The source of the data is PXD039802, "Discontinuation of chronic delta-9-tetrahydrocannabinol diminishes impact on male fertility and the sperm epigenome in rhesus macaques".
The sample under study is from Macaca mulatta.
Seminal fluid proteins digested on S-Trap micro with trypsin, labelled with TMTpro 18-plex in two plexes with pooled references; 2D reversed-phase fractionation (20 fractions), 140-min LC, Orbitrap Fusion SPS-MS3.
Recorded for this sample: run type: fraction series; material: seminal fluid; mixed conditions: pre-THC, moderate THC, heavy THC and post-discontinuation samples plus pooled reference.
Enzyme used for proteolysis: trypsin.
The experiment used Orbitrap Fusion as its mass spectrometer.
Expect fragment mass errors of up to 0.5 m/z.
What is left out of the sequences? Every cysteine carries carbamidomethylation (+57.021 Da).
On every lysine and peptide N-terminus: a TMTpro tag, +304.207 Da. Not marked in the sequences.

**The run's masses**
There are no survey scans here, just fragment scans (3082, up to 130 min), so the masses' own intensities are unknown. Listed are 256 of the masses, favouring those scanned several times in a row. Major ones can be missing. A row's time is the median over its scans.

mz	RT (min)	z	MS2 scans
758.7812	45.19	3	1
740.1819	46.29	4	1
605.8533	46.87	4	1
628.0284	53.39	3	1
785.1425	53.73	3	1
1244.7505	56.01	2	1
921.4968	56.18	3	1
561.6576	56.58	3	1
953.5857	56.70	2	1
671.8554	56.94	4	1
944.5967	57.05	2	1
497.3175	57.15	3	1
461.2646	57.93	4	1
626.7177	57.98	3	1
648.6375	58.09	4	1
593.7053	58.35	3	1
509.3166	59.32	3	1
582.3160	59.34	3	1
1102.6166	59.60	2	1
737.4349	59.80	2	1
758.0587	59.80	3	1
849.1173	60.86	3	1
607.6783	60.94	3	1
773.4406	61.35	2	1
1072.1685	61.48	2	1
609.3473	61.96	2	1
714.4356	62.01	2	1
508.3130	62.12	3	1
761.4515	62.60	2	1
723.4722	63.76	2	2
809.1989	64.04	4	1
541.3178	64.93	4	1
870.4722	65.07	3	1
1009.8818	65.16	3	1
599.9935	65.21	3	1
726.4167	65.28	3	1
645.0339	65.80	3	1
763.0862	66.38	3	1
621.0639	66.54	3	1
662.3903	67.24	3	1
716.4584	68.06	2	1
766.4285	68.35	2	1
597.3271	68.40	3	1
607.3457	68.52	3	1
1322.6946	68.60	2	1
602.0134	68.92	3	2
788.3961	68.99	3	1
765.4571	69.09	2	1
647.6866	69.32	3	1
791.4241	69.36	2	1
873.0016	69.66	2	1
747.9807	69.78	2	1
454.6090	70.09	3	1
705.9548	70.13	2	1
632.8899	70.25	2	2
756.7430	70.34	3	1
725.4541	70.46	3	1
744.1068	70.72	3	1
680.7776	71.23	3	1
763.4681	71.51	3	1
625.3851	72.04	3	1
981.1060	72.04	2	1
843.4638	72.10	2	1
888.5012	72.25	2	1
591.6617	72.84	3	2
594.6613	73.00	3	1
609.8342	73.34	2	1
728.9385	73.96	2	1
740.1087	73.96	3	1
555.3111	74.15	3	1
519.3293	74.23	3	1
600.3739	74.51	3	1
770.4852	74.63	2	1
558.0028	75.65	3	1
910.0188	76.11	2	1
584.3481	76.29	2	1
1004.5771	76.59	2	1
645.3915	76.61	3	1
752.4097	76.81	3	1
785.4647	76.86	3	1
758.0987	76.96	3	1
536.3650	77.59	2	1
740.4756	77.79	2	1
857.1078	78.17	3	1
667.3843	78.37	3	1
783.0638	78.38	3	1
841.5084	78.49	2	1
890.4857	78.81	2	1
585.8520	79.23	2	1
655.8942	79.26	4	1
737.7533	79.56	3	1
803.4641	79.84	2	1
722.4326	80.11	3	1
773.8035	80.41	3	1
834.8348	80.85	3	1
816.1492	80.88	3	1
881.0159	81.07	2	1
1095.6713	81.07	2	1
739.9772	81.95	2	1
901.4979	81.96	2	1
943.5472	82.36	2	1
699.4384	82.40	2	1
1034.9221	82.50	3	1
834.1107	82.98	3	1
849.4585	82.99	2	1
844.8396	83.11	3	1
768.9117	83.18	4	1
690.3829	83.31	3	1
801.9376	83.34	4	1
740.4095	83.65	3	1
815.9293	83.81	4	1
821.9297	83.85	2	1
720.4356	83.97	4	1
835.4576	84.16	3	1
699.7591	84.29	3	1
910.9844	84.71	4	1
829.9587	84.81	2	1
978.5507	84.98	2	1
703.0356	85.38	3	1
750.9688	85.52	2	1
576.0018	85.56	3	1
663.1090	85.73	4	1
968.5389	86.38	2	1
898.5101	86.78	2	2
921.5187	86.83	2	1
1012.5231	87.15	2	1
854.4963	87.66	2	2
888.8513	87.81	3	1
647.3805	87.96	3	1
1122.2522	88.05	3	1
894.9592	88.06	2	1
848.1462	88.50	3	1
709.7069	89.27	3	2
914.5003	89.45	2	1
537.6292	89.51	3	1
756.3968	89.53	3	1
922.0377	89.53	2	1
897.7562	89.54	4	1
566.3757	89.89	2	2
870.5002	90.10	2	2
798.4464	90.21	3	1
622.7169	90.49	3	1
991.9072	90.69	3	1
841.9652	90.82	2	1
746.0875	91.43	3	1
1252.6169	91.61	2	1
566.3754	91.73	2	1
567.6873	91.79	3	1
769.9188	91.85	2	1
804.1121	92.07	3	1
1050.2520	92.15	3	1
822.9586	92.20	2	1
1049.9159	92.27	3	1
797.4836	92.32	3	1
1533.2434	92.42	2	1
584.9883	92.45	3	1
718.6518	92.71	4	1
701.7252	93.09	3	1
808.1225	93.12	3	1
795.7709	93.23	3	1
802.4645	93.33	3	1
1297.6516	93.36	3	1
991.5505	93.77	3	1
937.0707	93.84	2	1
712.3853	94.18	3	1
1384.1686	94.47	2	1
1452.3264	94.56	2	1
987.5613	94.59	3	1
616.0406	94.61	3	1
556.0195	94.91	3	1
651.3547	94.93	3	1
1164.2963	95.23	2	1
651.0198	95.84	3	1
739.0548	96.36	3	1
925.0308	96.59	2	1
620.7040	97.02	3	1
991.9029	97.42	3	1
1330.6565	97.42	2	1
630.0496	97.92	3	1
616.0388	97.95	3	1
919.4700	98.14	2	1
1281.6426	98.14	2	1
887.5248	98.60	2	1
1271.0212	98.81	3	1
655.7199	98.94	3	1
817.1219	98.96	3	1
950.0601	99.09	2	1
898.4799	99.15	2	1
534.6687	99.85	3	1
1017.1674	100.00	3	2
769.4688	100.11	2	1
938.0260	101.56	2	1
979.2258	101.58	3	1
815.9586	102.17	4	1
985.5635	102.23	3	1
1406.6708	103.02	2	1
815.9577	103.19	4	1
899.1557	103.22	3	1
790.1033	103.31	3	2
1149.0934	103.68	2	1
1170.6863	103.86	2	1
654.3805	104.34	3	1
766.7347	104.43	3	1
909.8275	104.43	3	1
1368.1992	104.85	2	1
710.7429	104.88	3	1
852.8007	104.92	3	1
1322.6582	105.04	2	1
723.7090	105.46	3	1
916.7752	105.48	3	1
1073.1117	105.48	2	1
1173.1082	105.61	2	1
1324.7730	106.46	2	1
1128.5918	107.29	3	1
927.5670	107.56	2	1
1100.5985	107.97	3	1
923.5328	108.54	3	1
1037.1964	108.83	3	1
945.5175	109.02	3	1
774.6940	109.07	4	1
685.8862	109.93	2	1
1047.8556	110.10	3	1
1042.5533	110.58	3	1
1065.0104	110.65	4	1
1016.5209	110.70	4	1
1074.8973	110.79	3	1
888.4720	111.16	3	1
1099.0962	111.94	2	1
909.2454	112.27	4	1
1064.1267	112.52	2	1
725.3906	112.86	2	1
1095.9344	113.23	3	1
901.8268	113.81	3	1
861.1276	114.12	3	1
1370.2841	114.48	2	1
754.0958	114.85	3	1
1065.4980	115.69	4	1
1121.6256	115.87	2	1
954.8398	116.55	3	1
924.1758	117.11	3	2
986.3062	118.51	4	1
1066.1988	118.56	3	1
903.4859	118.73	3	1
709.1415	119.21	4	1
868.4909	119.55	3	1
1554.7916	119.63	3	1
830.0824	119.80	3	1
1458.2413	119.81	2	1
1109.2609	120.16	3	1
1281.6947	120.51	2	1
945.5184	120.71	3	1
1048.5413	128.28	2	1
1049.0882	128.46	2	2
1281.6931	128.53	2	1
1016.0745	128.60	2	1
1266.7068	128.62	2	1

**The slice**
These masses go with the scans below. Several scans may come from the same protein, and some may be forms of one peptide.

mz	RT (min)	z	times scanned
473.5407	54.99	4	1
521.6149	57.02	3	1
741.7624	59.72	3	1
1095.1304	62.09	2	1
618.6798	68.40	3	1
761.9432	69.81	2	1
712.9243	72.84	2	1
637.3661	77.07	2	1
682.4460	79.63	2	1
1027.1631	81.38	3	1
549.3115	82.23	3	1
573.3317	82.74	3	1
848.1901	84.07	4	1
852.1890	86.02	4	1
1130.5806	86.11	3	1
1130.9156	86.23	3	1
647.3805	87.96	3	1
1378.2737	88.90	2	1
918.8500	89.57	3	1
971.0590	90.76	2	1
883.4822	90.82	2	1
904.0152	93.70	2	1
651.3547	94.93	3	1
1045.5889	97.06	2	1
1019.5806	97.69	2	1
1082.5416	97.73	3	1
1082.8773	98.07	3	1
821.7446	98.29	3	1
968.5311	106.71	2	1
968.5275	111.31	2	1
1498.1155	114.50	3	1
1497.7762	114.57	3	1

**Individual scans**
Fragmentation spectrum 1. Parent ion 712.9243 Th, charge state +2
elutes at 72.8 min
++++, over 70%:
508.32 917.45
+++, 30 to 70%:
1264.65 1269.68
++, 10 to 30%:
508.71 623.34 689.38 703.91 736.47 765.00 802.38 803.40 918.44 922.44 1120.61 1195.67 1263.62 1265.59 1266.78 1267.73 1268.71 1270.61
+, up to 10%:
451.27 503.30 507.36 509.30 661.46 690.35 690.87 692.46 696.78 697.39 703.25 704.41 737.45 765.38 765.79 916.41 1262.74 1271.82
Top hit: PTWLDGK
Reliability: 99%
From: Peptidyl-prolyl cis-trans isomerase (PPIC, F7BC33)
Peak identities: 917.45 is b5, 508.32 is y2, 623.34 is y3, 736.47 is y4, 802.38 is b4, 918.44 is b5 isotope, 703.91 is p-H2O++, 689.38 is b3, 922.44 is y5, 803.40 is b4 isotope, 503.30 is b2, 661.46 is a3, 451.27 is y1, 737.45 is y4 isotope, 690.35 is b3 isotope

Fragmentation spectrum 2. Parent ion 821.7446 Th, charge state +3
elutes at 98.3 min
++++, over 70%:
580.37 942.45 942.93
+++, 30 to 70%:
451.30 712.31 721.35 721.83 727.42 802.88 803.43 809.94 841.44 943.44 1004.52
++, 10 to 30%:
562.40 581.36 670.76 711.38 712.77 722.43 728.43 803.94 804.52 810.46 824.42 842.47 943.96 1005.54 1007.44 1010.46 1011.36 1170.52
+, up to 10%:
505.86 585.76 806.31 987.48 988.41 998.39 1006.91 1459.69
Top hit: SDGFLWCSTTYNFEK
Reliability: 99%
From: 72 kDa type IV collagenase (MMP2, H9Z1R6)
Peak identities: 580.37 is y2, 942.93 is b13++, 802.88 is b11-H2O++, 841.44 is y4, 721.35 is b10-H2O++, 727.42 is y3, 451.30 is y1, 1004.52 is y5, 1010.46 is b6, 842.47 is y4 isotope, 728.43 is y3 isotope, 711.38 is b4, 581.36 is y2 isotope, 1005.54 is y5 isotope, 824.42 is b5, 1170.52 is b7, 1007.44 is b14++, 1011.36 is b6 isotope, 562.40 is y2-H2O, 670.76 is b9-H2O++, 987.48 is y5-NH3, 998.39 is b14-H2O++ or b14-NH3++, 505.86 is b6++, 585.76 is b7++, 1459.69 is b10

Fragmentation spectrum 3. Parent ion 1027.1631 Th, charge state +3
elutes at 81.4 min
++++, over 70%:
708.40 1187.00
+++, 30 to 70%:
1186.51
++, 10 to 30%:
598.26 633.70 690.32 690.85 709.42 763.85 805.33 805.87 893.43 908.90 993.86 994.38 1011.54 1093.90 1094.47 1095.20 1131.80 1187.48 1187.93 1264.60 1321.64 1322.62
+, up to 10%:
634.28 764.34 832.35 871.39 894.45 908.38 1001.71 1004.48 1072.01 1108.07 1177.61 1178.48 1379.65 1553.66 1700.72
Top hit: YGFCPHEALFTMGGNAEGQPCK
Reliability: 90%
From: 72 kDa type IV collagenase (MMP2, H9Z1R6)
Peak identities: 708.40 is y3, 1187.00 is b19++, 1094.47 is b17++, 709.42 is y3 isotope, 893.43 is y5, 805.33 is b11-H2O++, 994.38 is b15++, 690.32 is b9++ or y3-H2O, 1321.64 is y10, 633.70 is b8++, 763.85 is b10++, 1264.60 is y9, 908.90 is b13++, 598.26 is b7++, 1322.62 is y10 isotope, 894.45 is y5 isotope, 1553.66 is y12, 1379.65 is b9, 1178.48 is b7-NH3 or b19-NH3++, 1004.48 is y6-H2O, 1700.72 is y13, 832.35 is b4

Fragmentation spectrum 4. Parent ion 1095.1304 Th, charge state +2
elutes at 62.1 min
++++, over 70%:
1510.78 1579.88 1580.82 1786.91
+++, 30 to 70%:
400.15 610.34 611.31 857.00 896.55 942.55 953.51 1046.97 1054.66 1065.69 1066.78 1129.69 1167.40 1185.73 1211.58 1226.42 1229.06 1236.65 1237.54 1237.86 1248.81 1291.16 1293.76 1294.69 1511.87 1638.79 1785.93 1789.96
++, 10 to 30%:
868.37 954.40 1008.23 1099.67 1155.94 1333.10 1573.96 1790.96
Top hit: VFQGCGPPKPLPAGR
Reliability: 99%
From: Glypican-4 (GPC4, G7NRL5)
Peak identities: 1579.88 is b9, 1580.82 is b9 isotope, 1510.78 is y12, 610.34 is y6, 1236.65 is y9, 1511.87 is y12 isotope, 1293.76 is y10, 1785.93 is y14, 1789.96 is b11, 953.51 is b6, 1237.54 is y9 isotope, 1638.79 is y13, 896.55 is b5, 1294.69 is y10 isotope, 400.15 is y4, 954.40 is b6 isotope, 1790.96 is b11 isotope, 868.37 is a5, 1008.23 is b14++

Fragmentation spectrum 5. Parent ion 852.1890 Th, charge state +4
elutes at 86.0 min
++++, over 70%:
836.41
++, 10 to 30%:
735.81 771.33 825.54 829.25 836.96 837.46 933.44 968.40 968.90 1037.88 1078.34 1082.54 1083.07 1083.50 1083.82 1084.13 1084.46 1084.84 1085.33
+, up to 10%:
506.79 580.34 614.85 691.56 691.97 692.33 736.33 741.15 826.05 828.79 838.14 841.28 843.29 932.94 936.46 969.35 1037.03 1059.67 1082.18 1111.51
Top hit: AFNAETFTFHADM[+15.9949]CTLSEKEK
Reliability: 99%
From: Albumin (ALB, Q28522)
Peak identities: 933.44 is y10++, 829.25 is b12++, 771.33 is b11++, 968.90 is y11++, 735.81 is b10++, 1037.03 is y12++, 614.85 is y5++, 506.79 is y3++, 580.34 is y2

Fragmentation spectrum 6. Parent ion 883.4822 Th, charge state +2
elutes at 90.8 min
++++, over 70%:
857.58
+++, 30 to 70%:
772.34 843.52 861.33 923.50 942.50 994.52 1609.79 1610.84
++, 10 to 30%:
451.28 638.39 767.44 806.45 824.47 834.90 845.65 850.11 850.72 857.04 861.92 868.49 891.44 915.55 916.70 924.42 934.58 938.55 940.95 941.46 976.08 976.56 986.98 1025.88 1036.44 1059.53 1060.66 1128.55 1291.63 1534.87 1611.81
Top hit: GLYWVAPLNTDGR
Reliability: 99%
From: Olfactomedin 4 (OLFM4, F7H4W7)
Peak identities: 994.52 is b6, 923.50 is b5, 843.52 is y8, 772.34 is y7, 942.50 is y9, 976.56 is b6-H2O, 1534.87 is b11, 1128.55 is y10, 1291.63 is y11, 806.45 is b4-H2O, 824.47 is b4, 638.39 is b3

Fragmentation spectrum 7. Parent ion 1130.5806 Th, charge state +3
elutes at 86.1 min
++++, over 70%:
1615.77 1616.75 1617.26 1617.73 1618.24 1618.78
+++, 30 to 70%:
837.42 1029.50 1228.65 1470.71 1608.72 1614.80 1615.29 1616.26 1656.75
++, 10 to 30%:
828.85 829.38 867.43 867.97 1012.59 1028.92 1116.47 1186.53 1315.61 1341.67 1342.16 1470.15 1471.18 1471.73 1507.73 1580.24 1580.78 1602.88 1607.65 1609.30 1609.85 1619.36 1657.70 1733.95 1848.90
Top hit: AFNAETFTFHADMCTLSEKEK
Reliability: 99%
From: Albumin (ALB, Q28522)
Peak identities: 1228.65 is y5, 1470.71 is b10, 837.42 is b5, 1656.75 is b12, 1029.50 is y12++, 1470.15 is b20++, 867.97 is y9++, 829.38 is b12++, 1507.73 is y20++, 1733.95 is y9, 1012.59 is y3, 1602.88 is y8, 1657.70 is b12 isotope, 1315.61 is b9-H2O, 1342.16 is y17++, 1186.53 is b8, 1116.47 is b17-NH3++ or b17-H2O++, 1848.90 is y10

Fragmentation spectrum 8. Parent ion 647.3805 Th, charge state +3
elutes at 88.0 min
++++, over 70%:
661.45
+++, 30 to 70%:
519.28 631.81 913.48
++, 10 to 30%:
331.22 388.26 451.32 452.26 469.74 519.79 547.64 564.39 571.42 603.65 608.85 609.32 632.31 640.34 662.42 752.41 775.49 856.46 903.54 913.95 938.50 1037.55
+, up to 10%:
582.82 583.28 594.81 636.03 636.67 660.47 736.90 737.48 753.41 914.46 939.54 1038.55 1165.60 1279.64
Top hit: NAYVWVQNPLK
Reliability: 99%
From: Epididymal protein 3B (EDDM3B, F7G6N7)
Peak identities: 661.45 is y3, 519.28 is b6++, 631.81 is b8-H2O++, 752.41 is b4, 451.32 is y1, 938.50 is b5, 1037.55 is b6, 775.49 is y4, 662.42 is y3 isotope, 640.34 is b8++, 469.74 is b5++, 388.26 is y4++, 903.54 is y5, 331.22 is y3++, 564.39 is y2, 1279.64 is b8, 939.54 is b5 isotope, 1038.55 is b6 isotope, 583.28 is b7++, 1165.60 is b7, 753.41 is b4 isotope, 594.81 is y7++

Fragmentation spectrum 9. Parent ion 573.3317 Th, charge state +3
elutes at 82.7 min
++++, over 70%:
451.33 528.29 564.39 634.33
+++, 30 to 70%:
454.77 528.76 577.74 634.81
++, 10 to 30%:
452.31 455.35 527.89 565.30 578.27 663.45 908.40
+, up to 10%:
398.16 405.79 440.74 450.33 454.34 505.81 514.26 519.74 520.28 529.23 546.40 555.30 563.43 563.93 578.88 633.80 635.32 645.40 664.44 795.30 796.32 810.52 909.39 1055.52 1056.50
Top hit: ESCNLFVLK
Reliability: 99%
From: 72 kDa type IV collagenase (MMP2, H9Z1R6)
Peak identities: 634.33 is b8++, 528.29 is b6++, 564.39 is y2, 451.33 is y1, 577.74 is b7++, 454.77 is b5++, 663.45 is y3, 565.30 is y2 isotope, 908.40 is b5, 452.31 is y1 isotope, 664.44 is y3 isotope, 795.30 is b4, 1055.52 is b6, 810.52 is y4, 909.39 is b5 isotope, 405.79 is y4++, 546.40 is y2-H2O, 1056.50 is b6 isotope, 645.40 is y3-H2O, 796.32 is b4 isotope, 398.16 is b4++

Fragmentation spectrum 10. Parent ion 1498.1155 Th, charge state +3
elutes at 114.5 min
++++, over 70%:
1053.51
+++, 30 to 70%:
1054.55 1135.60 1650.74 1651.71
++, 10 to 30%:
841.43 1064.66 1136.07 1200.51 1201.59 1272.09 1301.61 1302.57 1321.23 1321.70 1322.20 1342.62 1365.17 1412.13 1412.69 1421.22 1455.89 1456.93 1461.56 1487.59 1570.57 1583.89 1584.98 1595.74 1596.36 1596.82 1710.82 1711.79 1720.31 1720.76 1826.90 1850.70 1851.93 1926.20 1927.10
Top hit: VIKDFMIQGGDITAGDGTGGVSIYGETFPDENFK isolated at M+1
Reliability: 85%
From: Peptidyl-prolyl cis-trans isomerase (PPIC, F7BC33)
Peak identities: 1053.51 is y6, 1650.74 is y11, 1651.71 is y11 isotope, 1054.55 is y6 isotope, 1135.60 is b16++, 1321.23 is b21++, 1200.51 is y7, 1583.89 is b8, 1455.89 is b7, 1301.61 is y8, 841.43 is y4, 1720.31 is b28++, 1926.20 is b12, 1421.22 is b23++, 1302.57 is y8 isotope, 1456.93 is b7 isotope, 1365.17 is b22++, 1201.59 is y7 isotope, 1584.98 is b8 isotope, 1710.82 is b28-H2O++, 1272.09 is b20++, 1342.62 is b6, 1064.66 is b4, 1487.59 is y10, 1595.74 is b26++, 1927.10 is b12 isotope

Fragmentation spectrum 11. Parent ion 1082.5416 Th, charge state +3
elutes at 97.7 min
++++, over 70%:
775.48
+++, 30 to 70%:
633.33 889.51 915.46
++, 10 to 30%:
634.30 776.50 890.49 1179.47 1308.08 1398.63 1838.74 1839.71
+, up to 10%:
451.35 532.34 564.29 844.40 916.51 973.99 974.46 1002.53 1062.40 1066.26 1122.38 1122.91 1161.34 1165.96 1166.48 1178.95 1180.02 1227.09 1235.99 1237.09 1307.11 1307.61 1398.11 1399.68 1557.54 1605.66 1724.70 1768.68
Top hit: NLTPNAPNMCGMYCSDLLNPNLK
Reliability: 99%
From: Sperm acrosome membrane-associated protein 3 (EGK_08386, G7NGU9)
Peak identities: 775.48 is y4, 889.51 is y5, 633.33 is b3, 915.46 is b6, 776.50 is y4 isotope, 1398.63 is b22++, 890.49 is y5 isotope, 634.30 is b3 isotope, 1179.47 is b18++, 916.51 is b6 isotope, 1122.38 is b17++, 451.35 is y1, 1166.48 is y17++, 532.34 is b2, 1768.68 is b13, 1307.11 is y20++, 1002.53 is y6, 1605.66 is b12, 844.40 is b5, 1066.26 is b16++, 1235.99 is b19++, 564.29 is y2, 1227.09 is b19-H2O++

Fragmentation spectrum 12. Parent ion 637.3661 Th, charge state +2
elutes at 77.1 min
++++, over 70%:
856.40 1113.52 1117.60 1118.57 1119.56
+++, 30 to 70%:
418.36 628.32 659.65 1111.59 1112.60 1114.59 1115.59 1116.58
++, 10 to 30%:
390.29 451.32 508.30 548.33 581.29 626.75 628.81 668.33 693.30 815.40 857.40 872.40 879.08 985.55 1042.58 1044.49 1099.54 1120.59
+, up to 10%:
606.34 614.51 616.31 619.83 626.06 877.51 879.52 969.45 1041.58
Top hit: IYSFGLGGR
Reliability: 99%
From: Sortilin (SORT1, A0A1D5QVV8)
Peak identities: 856.40 is y8, 418.36 is b1, 628.32 is p-H2O++, 985.55 is b6, 857.40 is y8 isotope, 693.30 is y7, 668.33 is b3, 872.40 is b5, 581.29 is b2, 1042.58 is b7, 1099.54 is b8, 815.40 is b4, 390.29 is a1, 606.34 is y6

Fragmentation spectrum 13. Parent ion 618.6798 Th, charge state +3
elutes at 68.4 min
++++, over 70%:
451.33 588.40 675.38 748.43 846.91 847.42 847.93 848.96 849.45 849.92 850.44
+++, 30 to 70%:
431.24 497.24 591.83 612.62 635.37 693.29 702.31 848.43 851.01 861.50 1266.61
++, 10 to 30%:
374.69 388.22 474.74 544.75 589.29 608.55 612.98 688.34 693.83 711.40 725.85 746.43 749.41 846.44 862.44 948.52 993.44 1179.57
Top hit: VCALLSCASHK
Reliability: 99%
From: aldose reductase (EGK_14153, A0A8J8XER5)
Peak identities: 588.40 is y2, 748.43 is b4, 451.33 is y1, 675.38 is y3, 612.62 is p-H2O+++, 861.50 is b5, 431.24 is b5++ or y9+++, 635.37 is b3, 497.24 is y6++, 702.31 is b10++, 1266.61 is b9, 746.43 is y4, 725.85 is y10++, 948.52 is b6, 693.83 is b10-H2O++ or b10-NH3++, 862.44 is b5 isotope, 544.75 is y7-H2O++, 474.74 is b6++, 993.44 is y6, 589.29 is y2 isotope, 1179.57 is b8, 749.41 is b4 isotope, 374.69 is b4++

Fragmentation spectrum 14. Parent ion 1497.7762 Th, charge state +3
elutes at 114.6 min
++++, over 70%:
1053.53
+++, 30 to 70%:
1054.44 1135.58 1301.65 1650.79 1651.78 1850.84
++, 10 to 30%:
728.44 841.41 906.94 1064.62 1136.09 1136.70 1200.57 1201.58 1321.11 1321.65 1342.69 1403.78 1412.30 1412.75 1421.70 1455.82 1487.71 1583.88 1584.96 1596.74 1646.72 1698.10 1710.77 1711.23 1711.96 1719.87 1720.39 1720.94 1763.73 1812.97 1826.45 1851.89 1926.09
Top hit: VIKDFMIQGGDITAGDGTGGVSIYGETFPDENFK
Reliability: 90%
From: Peptidyl-prolyl cis-trans isomerase (PPIC, F7BC33)
Peak identities: 1053.53 is y6, 1135.58 is b16++, 1650.79 is y11, 1054.44 is y6 isotope, 1850.84 is y13, 1301.65 is y8, 1651.78 is y11 isotope, 1583.88 is b8, 1064.62 is b4, 1455.82 is b7, 1719.87 is b28++, 1710.77 is b28-H2O++, 1200.57 is y7, 1321.65 is b21++, 1926.09 is b12, 1851.89 is y13 isotope, 1412.30 is b23-H2O++, 906.94 is b11++, 1201.58 is y7 isotope, 841.41 is y4, 1584.96 is b8 isotope, 1342.69 is b6, 1763.73 is y12, 1812.97 is b11, 1421.70 is b23++, 728.44 is b7++, 1487.71 is y10, 1646.72 is b27++

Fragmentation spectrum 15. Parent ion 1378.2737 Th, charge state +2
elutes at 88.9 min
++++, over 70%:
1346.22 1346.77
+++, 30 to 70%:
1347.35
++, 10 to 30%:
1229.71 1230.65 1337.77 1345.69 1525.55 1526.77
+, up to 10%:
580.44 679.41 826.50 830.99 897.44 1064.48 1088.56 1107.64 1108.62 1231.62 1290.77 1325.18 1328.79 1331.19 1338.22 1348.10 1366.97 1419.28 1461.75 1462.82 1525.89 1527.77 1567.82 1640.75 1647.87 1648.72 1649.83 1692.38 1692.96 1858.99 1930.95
Top hit: EQLKGVM[+15.9949]DN[+0.9840]FAAFVEK
Reliability: 45%
Competing matches: EQLKGVM[+15.9949]DNFAAFVEK isolated at M+1, probability 40%
From: Albumin (ALB, Q28522)
Peak identities, taking the likeliest candidate: 1345.69 is y9, 1230.65 is y8, 1107.64 is b4, 1231.62 is y8 isotope, 897.44 is y5, 1525.89 is b8, 826.50 is y4, 1640.75 is b9, 580.44 is y2, 1108.62 is b4 isotope, 1328.79 is y9-NH3, 1858.99 is b11, 679.41 is y3

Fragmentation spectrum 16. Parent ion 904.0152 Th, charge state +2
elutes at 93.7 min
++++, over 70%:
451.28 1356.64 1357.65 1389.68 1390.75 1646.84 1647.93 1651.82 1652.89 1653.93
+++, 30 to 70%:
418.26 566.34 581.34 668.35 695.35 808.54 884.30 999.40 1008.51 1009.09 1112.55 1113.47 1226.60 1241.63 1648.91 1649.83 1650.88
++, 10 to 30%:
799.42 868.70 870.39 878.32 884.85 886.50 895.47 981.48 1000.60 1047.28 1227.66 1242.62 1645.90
Top hit: LYSMSLLEDK
Reliability: 99%
From: Carboxypeptidase (SCPEP1, H9ZBZ0)
Peak identities: 1389.68 is y9, 451.28 is y1, 1356.64 is b9, 1357.65 is b9 isotope, 1390.75 is y9 isotope, 1241.63 is b8, 808.54 is y4, 695.35 is y3, 566.34 is y2, 1008.51 is y6, 999.40 is b6, 418.26 is b1, 581.34 is b2, 1226.60 is y8, 1112.55 is b7, 668.35 is b3, 799.42 is b4, 981.48 is b6-H2O, 886.50 is b5, 1227.66 is y8 isotope, 1242.62 is b8 isotope

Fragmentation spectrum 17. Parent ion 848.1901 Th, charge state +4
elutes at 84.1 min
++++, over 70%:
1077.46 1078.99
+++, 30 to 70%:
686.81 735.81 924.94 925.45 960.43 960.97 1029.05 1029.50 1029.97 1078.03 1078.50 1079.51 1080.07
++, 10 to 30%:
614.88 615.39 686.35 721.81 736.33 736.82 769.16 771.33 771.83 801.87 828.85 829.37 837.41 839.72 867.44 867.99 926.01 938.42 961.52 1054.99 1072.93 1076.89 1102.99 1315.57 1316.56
Relative to scan 5, the neutral mass is about 16.00 Da lighter. Recurring here: that scan's b12++ and y5++. Moved by the same mass, divided by the ion's charge: that scan's y11++ to 960.97, y12++ to 1029.05.
Top hit: AFNAETFTFHADMCTLSEKEK
Reliability: 99%
From: Albumin (ALB, Q28522)
Peak identities: 960.97 is y11++, 924.94 is y10++, 686.81 is y12+++, 1029.05 is y12++, 614.88 is y5++, 828.85 is b12++, 837.41 is b5, 867.44 is y9++, 771.83 is b11++, 736.33 is b10++, 1315.57 is b9-H2O, 938.42 is b6, 1102.99 is y13++, 801.87 is y8++, 769.16 is y14+++, 1316.56 is b9-H2O isotope

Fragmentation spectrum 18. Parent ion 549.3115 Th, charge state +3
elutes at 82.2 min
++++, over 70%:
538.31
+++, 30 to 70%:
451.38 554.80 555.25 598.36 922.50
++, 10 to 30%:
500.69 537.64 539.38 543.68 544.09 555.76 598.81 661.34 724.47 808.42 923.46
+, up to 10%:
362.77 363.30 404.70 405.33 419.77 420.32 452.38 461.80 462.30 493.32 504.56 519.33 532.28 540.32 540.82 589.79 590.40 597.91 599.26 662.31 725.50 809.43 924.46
Top hit: VDAAFNWSK
Reliability: 99%
From: 72 kDa type IV collagenase (MMP2, H9Z1R6)
Peak identities: 538.31 is y2, 554.80 is b7++, 451.38 is y1, 598.36 is b8++, 922.50 is b6, 661.34 is b4, 539.38 is y2 isotope, 808.42 is b5, 923.46 is b6 isotope, 543.68 is p-H2O+++, 724.47 is y3, 452.38 is y1 isotope, 362.77 is y3++, 662.31 is b4 isotope, 590.40 is b3, 419.77 is y4++, 809.43 is b5 isotope, 461.80 is b6++, 404.70 is b5++, 725.50 is y3 isotope, 493.32 is y5++, 519.33 is b2

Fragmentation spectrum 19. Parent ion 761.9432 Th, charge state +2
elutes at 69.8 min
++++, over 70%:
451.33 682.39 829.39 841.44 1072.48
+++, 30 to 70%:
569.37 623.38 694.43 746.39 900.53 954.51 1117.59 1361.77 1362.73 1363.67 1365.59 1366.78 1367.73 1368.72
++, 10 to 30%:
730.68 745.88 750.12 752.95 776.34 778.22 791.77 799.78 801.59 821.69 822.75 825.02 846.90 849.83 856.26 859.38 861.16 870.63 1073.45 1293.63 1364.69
Top hit: TYIFAGDK
Reliability: 99%
From: 72 kDa type IV collagenase (MMP2, H9Z1R6)
Peak identities: 841.44 is y5, 451.33 is y1, 1072.48 is b7, 682.39 is b3, 829.39 is b4, 623.38 is y3, 900.53 is b5, 1117.59 is y7, 694.43 is y4, 954.51 is y6, 569.37 is b2, 752.95 is p-H2O++, 1073.45 is b7 isotope

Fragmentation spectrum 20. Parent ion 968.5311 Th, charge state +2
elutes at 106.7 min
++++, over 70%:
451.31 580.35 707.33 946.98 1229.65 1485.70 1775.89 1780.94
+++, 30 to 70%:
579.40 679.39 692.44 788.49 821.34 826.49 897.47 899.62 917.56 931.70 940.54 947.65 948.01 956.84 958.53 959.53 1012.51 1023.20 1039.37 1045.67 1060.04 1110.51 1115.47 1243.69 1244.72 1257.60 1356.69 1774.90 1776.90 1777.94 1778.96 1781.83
Top hit: GVMDNFAAFVEK
Reliability: 99%
From: Albumin (ALB, Q28522)
Peak identities: 1229.65 is y8, 707.33 is b4, 451.31 is y1, 580.35 is y2, 1485.70 is b11, 1356.69 is b10, 826.49 is y4, 1110.51 is b8, 897.47 is y5, 679.39 is y3, 959.53 is p-H2O++, 1257.60 is b9, 1039.37 is b7, 821.34 is b5, 1115.47 is y7

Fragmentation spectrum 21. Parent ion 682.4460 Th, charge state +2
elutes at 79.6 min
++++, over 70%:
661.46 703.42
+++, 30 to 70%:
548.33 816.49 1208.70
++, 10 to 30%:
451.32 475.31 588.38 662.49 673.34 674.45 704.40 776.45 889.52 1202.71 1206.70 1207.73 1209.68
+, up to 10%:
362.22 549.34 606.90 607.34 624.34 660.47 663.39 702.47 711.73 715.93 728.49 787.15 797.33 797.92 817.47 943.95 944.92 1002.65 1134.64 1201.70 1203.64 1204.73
Top hit: GILDLPK
Reliability: 99%
From: Mucin-like 1 (MUCL1, A0A0E4FJP8)
Peak identities: 703.42 is b4, 661.46 is y3, 548.33 is y2, 816.49 is b5, 451.32 is y1, 776.45 is y4, 588.38 is b3, 475.31 is b2, 889.52 is y5, 662.49 is y3 isotope, 704.40 is b4 isotope, 673.34 is p-H2O++, 549.34 is y2 isotope, 817.47 is b5 isotope, 1002.65 is y6, 362.22 is b1

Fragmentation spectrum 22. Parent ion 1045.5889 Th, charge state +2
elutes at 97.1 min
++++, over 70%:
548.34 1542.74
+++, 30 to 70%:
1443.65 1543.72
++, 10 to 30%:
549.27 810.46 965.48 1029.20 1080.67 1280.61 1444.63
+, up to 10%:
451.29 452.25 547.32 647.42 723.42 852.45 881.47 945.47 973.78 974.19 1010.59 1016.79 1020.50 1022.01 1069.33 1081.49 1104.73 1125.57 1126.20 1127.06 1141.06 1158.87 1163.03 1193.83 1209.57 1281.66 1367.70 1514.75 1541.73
Top hit: FSALELDEAYVPK
Reliability: 99%
From: Albumin (ALB, Q28522)
Peak identities: 1542.74 is b11, 548.34 is y2, 1543.72 is b11 isotope, 1443.65 is b10, 1280.61 is b9, 1080.67 is b7, 965.48 is b6, 810.46 is y4, 1444.63 is b10 isotope, 549.27 is y2 isotope, 647.42 is y3, 1209.57 is b8, 852.45 is b5, 1010.59 is y6, 1125.57 is y7, 1367.70 is y9, 723.42 is b4, 451.29 is y1, 1281.66 is b9 isotope, 1514.75 is a11, 1081.49 is b7 isotope, 452.25 is b1, 881.47 is y5

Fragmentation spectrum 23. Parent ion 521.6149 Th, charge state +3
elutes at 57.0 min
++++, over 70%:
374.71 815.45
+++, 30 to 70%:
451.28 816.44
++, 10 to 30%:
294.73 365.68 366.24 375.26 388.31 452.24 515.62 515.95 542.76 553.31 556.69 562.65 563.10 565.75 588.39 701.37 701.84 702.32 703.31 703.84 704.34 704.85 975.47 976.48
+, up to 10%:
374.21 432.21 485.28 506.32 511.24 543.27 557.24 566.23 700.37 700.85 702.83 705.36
Top hit: TFFDCHK
Reliability: 98%
From: Carboxypeptidase (SCPEP1, H9ZBZ0)
Peak identities: 815.45 is b4, 374.71 is y3++, 451.28 is y1, 816.44 is b4 isotope, 975.47 is b5, 588.39 is y2, 294.73 is y2++, 556.69 is b6++, 515.95 is p-H2O+++, 976.48 is b5 isotope, 452.24 is y1 isotope, 553.31 is b2, 700.37 is b3, 432.21 is y4++

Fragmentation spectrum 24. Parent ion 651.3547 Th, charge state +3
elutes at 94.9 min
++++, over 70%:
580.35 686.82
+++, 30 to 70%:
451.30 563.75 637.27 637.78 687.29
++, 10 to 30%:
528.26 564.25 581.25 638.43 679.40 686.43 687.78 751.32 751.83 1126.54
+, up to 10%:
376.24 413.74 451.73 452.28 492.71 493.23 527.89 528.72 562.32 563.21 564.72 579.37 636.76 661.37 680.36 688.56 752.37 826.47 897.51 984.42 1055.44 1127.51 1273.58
Against scan 20, the neutral mass is about 15.99 Da heavier. The peaks in common include scan 20's y1, y2, y3, y4 and y5. Moved by the same mass: scan 20's b7 to 1055.44, b8 to 1126.54, b9 to 1273.58.
Top hit: GVM[+15.9949]DNFAAFVEK
Reliability: 99%
From: Albumin (ALB, Q28522)
Peak identities: 686.82 is b10++, 580.35 is y2, 637.27 is b9++, 563.75 is b8++, 451.30 is y1, 679.40 is y3, 751.32 is b11++, 581.25 is y2 isotope, 528.26 is b7++, 1126.54 is b8, 826.47 is y4, 492.71 is b6++, 562.32 is y2-H2O, 680.36 is y3 isotope, 1127.51 is b8 isotope, 1055.44 is b7, 661.37 is y3-H2O, 897.51 is y5, 413.74 is y4++, 984.42 is b6, 1273.58 is b9

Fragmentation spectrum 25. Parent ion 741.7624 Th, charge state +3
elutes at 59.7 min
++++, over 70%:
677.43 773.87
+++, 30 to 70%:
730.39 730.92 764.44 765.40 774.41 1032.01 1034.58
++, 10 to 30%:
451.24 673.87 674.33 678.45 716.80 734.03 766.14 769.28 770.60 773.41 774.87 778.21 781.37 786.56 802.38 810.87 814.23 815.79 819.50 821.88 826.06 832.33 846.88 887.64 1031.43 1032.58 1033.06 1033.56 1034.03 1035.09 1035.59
Top hit: KCTSNFLSPEK
Reliability: 90%
From: Sortilin (SORT1, A0A1D5QVV8)
Peak identities: 677.43 is y3, 773.87 is b8++, 764.44 is y4, 730.39 is b7++, 673.87 is b6++, 678.45 is y3 isotope, 451.24 is y1

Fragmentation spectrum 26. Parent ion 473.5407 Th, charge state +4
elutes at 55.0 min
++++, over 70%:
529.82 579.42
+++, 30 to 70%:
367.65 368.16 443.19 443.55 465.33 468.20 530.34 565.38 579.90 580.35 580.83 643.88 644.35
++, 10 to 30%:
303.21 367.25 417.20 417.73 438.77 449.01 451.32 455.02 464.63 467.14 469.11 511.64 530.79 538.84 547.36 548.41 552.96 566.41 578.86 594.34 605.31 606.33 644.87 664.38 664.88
Top hit: YHEVLQLRPK
Reliability: 99%
From: Platelet-derived growth factor C (PDGFC, A0A5F8ACQ3)
Peak identities: 579.42 is y7++, 529.82 is y6++, 643.88 is y8++, 367.65 is b3++, 468.20 is b1, 417.20 is b4++, 548.41 is y2, 451.32 is y1, 303.21 is b2++, 605.31 is b2, 594.34 is b7++

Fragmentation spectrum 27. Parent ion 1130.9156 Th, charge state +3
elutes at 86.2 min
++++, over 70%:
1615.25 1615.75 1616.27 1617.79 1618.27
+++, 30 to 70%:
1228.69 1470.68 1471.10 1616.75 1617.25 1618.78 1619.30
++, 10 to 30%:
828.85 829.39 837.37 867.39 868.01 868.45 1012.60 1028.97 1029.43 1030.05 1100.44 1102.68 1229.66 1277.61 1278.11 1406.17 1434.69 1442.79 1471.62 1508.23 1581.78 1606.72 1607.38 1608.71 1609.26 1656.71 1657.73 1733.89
Top hit: AFN[+0.9840]AETFTFHADMCTLSEKEK
Reliability: 30%
Competing matches: AFNAETFTFHADMCTLSEKEK isolated at M+1, probability 10%
From: Albumin (ALB, Q28522), if the peptide is right
Peak identities, taking the likeliest candidate: 1471.10 is b20++, 1228.69 is y5, 1657.73 is b12, 1029.43 is y12++, 1508.23 is y20++, 1012.60 is y3, 1229.66 is y5 isotope, 867.39 is y9++, 1277.61 is y16++, 1406.17 is b19++, 829.39 is b12++, 1102.68 is y13++, 1733.89 is y9, 1442.79 is y7, 1434.69 is y19++

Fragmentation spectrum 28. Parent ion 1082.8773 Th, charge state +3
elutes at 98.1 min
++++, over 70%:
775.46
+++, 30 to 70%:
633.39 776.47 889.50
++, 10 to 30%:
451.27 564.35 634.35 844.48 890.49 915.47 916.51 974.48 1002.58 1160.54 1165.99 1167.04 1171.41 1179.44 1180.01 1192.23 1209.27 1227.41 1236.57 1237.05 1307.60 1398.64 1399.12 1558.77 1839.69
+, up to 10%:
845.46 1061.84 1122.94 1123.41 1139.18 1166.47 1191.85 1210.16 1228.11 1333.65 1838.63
Top hit: NLTPNAPN[+0.9840]MCGMYCSDLLNPNLK
Reliability: 35%
Competing matches: NLTPN[+0.9840]APNMCGMYCSDLLNPNLK, probability 25%; NLTPNAPNMCGMYCSDLLNPNLK isolated at M+1, probability 15%; N[+0.9840]LTPNAPNMCGMYCSDLLNPNLK, probability 10%
From: Sperm acrosome membrane-associated protein 3 (EGK_08386, G7NGU9)
Peak identities, taking the likeliest candidate: 775.46 is y4, 889.50 is y5, 633.39 is b3, 776.47 is y4 isotope, 1398.64 is b22++, 915.47 is b6, 634.35 is b3 isotope, 890.49 is y5 isotope, 1307.60 is y20++, 916.51 is b6 isotope, 1002.58 is y6, 844.48 is b5, 1237.05 is b19++, 451.27 is y1, 564.35 is y2, 1179.44 is b18++, 1123.41 is b17++, 1166.47 is y17++

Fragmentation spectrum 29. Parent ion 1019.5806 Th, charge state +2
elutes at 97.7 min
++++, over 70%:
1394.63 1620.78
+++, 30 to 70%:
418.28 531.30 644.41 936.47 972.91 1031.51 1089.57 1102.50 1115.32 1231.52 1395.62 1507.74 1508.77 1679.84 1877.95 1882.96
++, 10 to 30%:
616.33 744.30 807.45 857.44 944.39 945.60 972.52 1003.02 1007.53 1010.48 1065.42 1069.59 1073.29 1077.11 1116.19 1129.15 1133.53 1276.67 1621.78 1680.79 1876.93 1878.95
Top hit: LLIYEASSLQSGIPSR
Reliability: 99%
From: Ig-like domain-containing protein (A0A5F8AUD6)
Peak identities: 1394.63 is y13, 1620.78 is y15, 644.41 is b3, 1507.74 is y14, 1102.50 is y11, 1679.84 is b13, 936.47 is b5, 531.30 is b2, 1231.52 is y12, 1031.51 is y10, 418.28 is b1, 1395.62 is y13 isotope, 1508.77 is y14 isotope, 1621.78 is y15 isotope, 1010.48 is p-H2O++, 944.39 is y9, 807.45 is b4, 1007.53 is b6, 616.33 is y6 or a3, 1276.67 is b9-H2O, 857.44 is y8, 1680.79 is b13 isotope, 744.30 is y7

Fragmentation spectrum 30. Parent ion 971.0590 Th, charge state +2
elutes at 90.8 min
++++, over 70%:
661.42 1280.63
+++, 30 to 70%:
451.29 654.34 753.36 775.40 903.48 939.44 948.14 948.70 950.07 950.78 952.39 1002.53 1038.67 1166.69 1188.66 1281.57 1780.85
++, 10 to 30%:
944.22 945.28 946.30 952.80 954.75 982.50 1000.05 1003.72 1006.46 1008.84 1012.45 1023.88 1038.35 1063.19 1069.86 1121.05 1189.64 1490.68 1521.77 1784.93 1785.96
Against scan 8, this peptide measures about 0.98 Da heavier. Recurring here: scan 8's y1, y3, y4 and y5.
Top hit: N[+0.9840]AYVWVQNPLK
Reliability: 98%
From: Epididymal protein 3B (EDDM3B, F7G6N7)
Peak identities: 661.42 is y3, 1280.63 is b8, 753.36 is b4, 1166.69 is b7, 939.44 is b5, 1188.66 is y7, 451.29 is y1, 1002.53 is y6, 903.48 is y5, 654.34 is b3, 1281.57 is b8 isotope, 775.40 is y4, 1490.68 is b10, 1521.77 is y10, 1189.64 is y7 isotope, 1003.72 is y6 isotope

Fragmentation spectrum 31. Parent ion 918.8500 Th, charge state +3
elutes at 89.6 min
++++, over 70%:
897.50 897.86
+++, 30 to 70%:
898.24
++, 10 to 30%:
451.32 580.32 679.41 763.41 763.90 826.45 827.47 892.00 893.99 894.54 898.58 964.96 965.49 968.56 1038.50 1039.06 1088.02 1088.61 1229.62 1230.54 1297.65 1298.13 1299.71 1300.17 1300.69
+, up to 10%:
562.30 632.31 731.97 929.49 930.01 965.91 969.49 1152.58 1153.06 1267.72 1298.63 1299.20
Against scan 24, the neutral mass is about 802.49 Da heavier. The peaks in common include scan 24's y1, y2, y3, y4 and y5. Shifted by that mass, divided by the ion's charge: scan 24's b6++ to 893.99 (b10++ here), b7++ to 929.49 (b11++ here), b8++ to 964.96 (b12++ here), b9++ to 1038.50 (b13++ here), b10++ to 1088.02 (b14++ here).
Top hit: EQLKGVM[+15.9949]DNFAAFVEK
Reliability: 99%
From: Albumin (ALB, Q28522)
Peak identities: 897.50 is y5, 679.41 is y3, 580.32 is y2, 826.45 is y4, 763.41 is b8++, 964.96 is b12++, 968.56 is y6, 1088.02 is b14++, 893.99 is b10++, 1229.62 is y8, 451.32 is y1, 1038.50 is b13++, 1230.54 is y8 isotope, 827.47 is y4 isotope, 632.31 is b6++, 929.49 is b11++, 731.97 is y14+++, 969.49 is y6 isotope

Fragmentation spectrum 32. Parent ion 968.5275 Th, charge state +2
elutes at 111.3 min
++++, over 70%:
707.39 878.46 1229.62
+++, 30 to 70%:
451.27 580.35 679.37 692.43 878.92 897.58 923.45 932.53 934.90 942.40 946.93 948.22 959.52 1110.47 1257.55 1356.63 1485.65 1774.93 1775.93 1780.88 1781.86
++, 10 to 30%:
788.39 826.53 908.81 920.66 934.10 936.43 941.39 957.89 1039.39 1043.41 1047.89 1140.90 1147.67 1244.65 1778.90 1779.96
Same precursor as scan 20, but 5 min later. The peaks in common include that scan's b10, b11, y1, y2, y3, y4, y5 and y8.
Top hit: GVMDNFAAFVEK
Reliability: 99%
From: Albumin (ALB, Q28522)
Peak identities: 707.39 is b4, 1229.62 is y8, 1110.47 is b8, 451.27 is y1, 1356.63 is b10, 1257.55 is b9, 580.35 is y2, 679.37 is y3, 897.58 is y5, 1485.65 is b11, 959.52 is p-H2O++, 1039.39 is b7, 788.39 is y11++, 826.53 is y4

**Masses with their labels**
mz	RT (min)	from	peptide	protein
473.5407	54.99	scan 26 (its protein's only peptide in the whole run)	YHEVLQLRPK	PDGFC (rests on one peptide)
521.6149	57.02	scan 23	TFFDCHK	SCPEP1
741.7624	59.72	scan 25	KCTSNFLSPEK	SORT1
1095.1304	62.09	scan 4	VFQGCGPPKPLPAGR	GPC4
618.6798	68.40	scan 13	VCALLSCASHK	aldose reductase (A0A8J8XER5)
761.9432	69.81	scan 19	TYIFAGDK	MMP2
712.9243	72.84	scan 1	PTWLDGK	PPIC
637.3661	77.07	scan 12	IYSFGLGGR	SORT1
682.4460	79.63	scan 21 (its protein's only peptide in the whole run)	GILDLPK	MUCL1 (rests on one peptide)
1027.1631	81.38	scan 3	YGFCPHEALFTMGGNAEGQPCK	MMP2
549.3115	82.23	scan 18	VDAAFNWSK	MMP2
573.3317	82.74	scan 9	ESCNLFVLK	MMP2
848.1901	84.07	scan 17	AFNAETFTFHADMCTLSEKEK	ALB
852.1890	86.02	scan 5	AFNAETFTFHADM[+15.9949]CTLSEKEK	ALB
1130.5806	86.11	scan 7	AFNAETFTFHADMCTLSEKEK	ALB
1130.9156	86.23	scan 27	AFN[+0.9840]AETFTFHADMCTLSEKEK (only a guess)	ALB, if the peptide is right
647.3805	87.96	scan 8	NAYVWVQNPLK	EDDM3B
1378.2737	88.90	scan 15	EQLKGVM[+15.9949]DN[+0.9840]FAAFVEK (uncertain)	ALB
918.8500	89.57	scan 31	EQLKGVM[+15.9949]DNFAAFVEK	ALB
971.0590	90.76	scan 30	N[+0.9840]AYVWVQNPLK	EDDM3B
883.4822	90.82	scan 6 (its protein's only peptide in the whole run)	GLYWVAPLNTDGR	OLFM4 (rests on one peptide)
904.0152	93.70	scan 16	LYSMSLLEDK	SCPEP1
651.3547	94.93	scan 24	GVM[+15.9949]DNFAAFVEK	ALB
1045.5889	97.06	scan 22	FSALELDEAYVPK	ALB
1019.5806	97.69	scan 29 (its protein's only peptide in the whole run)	LLIYEASSLQSGIPSR	Ig-like domain-containing protein (A0A5F8AUD6) (rests on one peptide)
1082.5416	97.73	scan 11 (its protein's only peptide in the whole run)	NLTPNAPNMCGMYCSDLLNPNLK	Sperm acrosome membrane-associated protein 3 (G7NGU9) (rests on one peptide)
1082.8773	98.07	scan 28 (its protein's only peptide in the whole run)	NLTPNAPN[+0.9840]MCGMYCSDLLNPNLK (uncertain)	Sperm acrosome membrane-associated protein 3 (G7NGU9) (rests on one peptide)
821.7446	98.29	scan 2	SDGFLWCSTTYNFEK	MMP2
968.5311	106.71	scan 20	GVMDNFAAFVEK	ALB
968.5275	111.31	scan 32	GVMDNFAAFVEK	ALB
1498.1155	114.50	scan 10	VIKDFMIQGGDITAGDGTGGVSIYGETFPDENFK isolated at M+1	PPIC
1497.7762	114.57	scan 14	VIKDFMIQGGDITAGDGTGGVSIYGETFPDENFK	PPIC

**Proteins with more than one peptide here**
- Scans 1, 10 and 14: 2 peptides of Peptidyl-prolyl cis-trans isomerase (PPIC, F7BC33). These scans cover residues 90-123 and 153-159 of its 212 residues.
- Scans 2, 3, 9, 18 and 19: 5 peptides of 72 kDa type IV collagenase (MMP2, H9Z1R6). These scans cover residues 63-71, 253-267, 271-292, 568-576 and 580-587 of its 660 residues.
- Scans 5, 7, 15, 17, 20, 22, 24, 31 and 32: 4 peptides of Albumin (ALB, Q28522). These scans cover residues 504-537 and 558-573 of its 600 residues. Scan 27 may belong here too.
- Scans 12 and 25: 2 peptides of Sortilin (SORT1, A0A1D5QVV8). These scans cover residues 346-354 and 782-792 of its 878 residues.
- Scans 16 and 23: 2 peptides of Carboxypeptidase (SCPEP1, H9ZBZ0). These scans cover residues 148-154 and 216-225 of its 452 residues.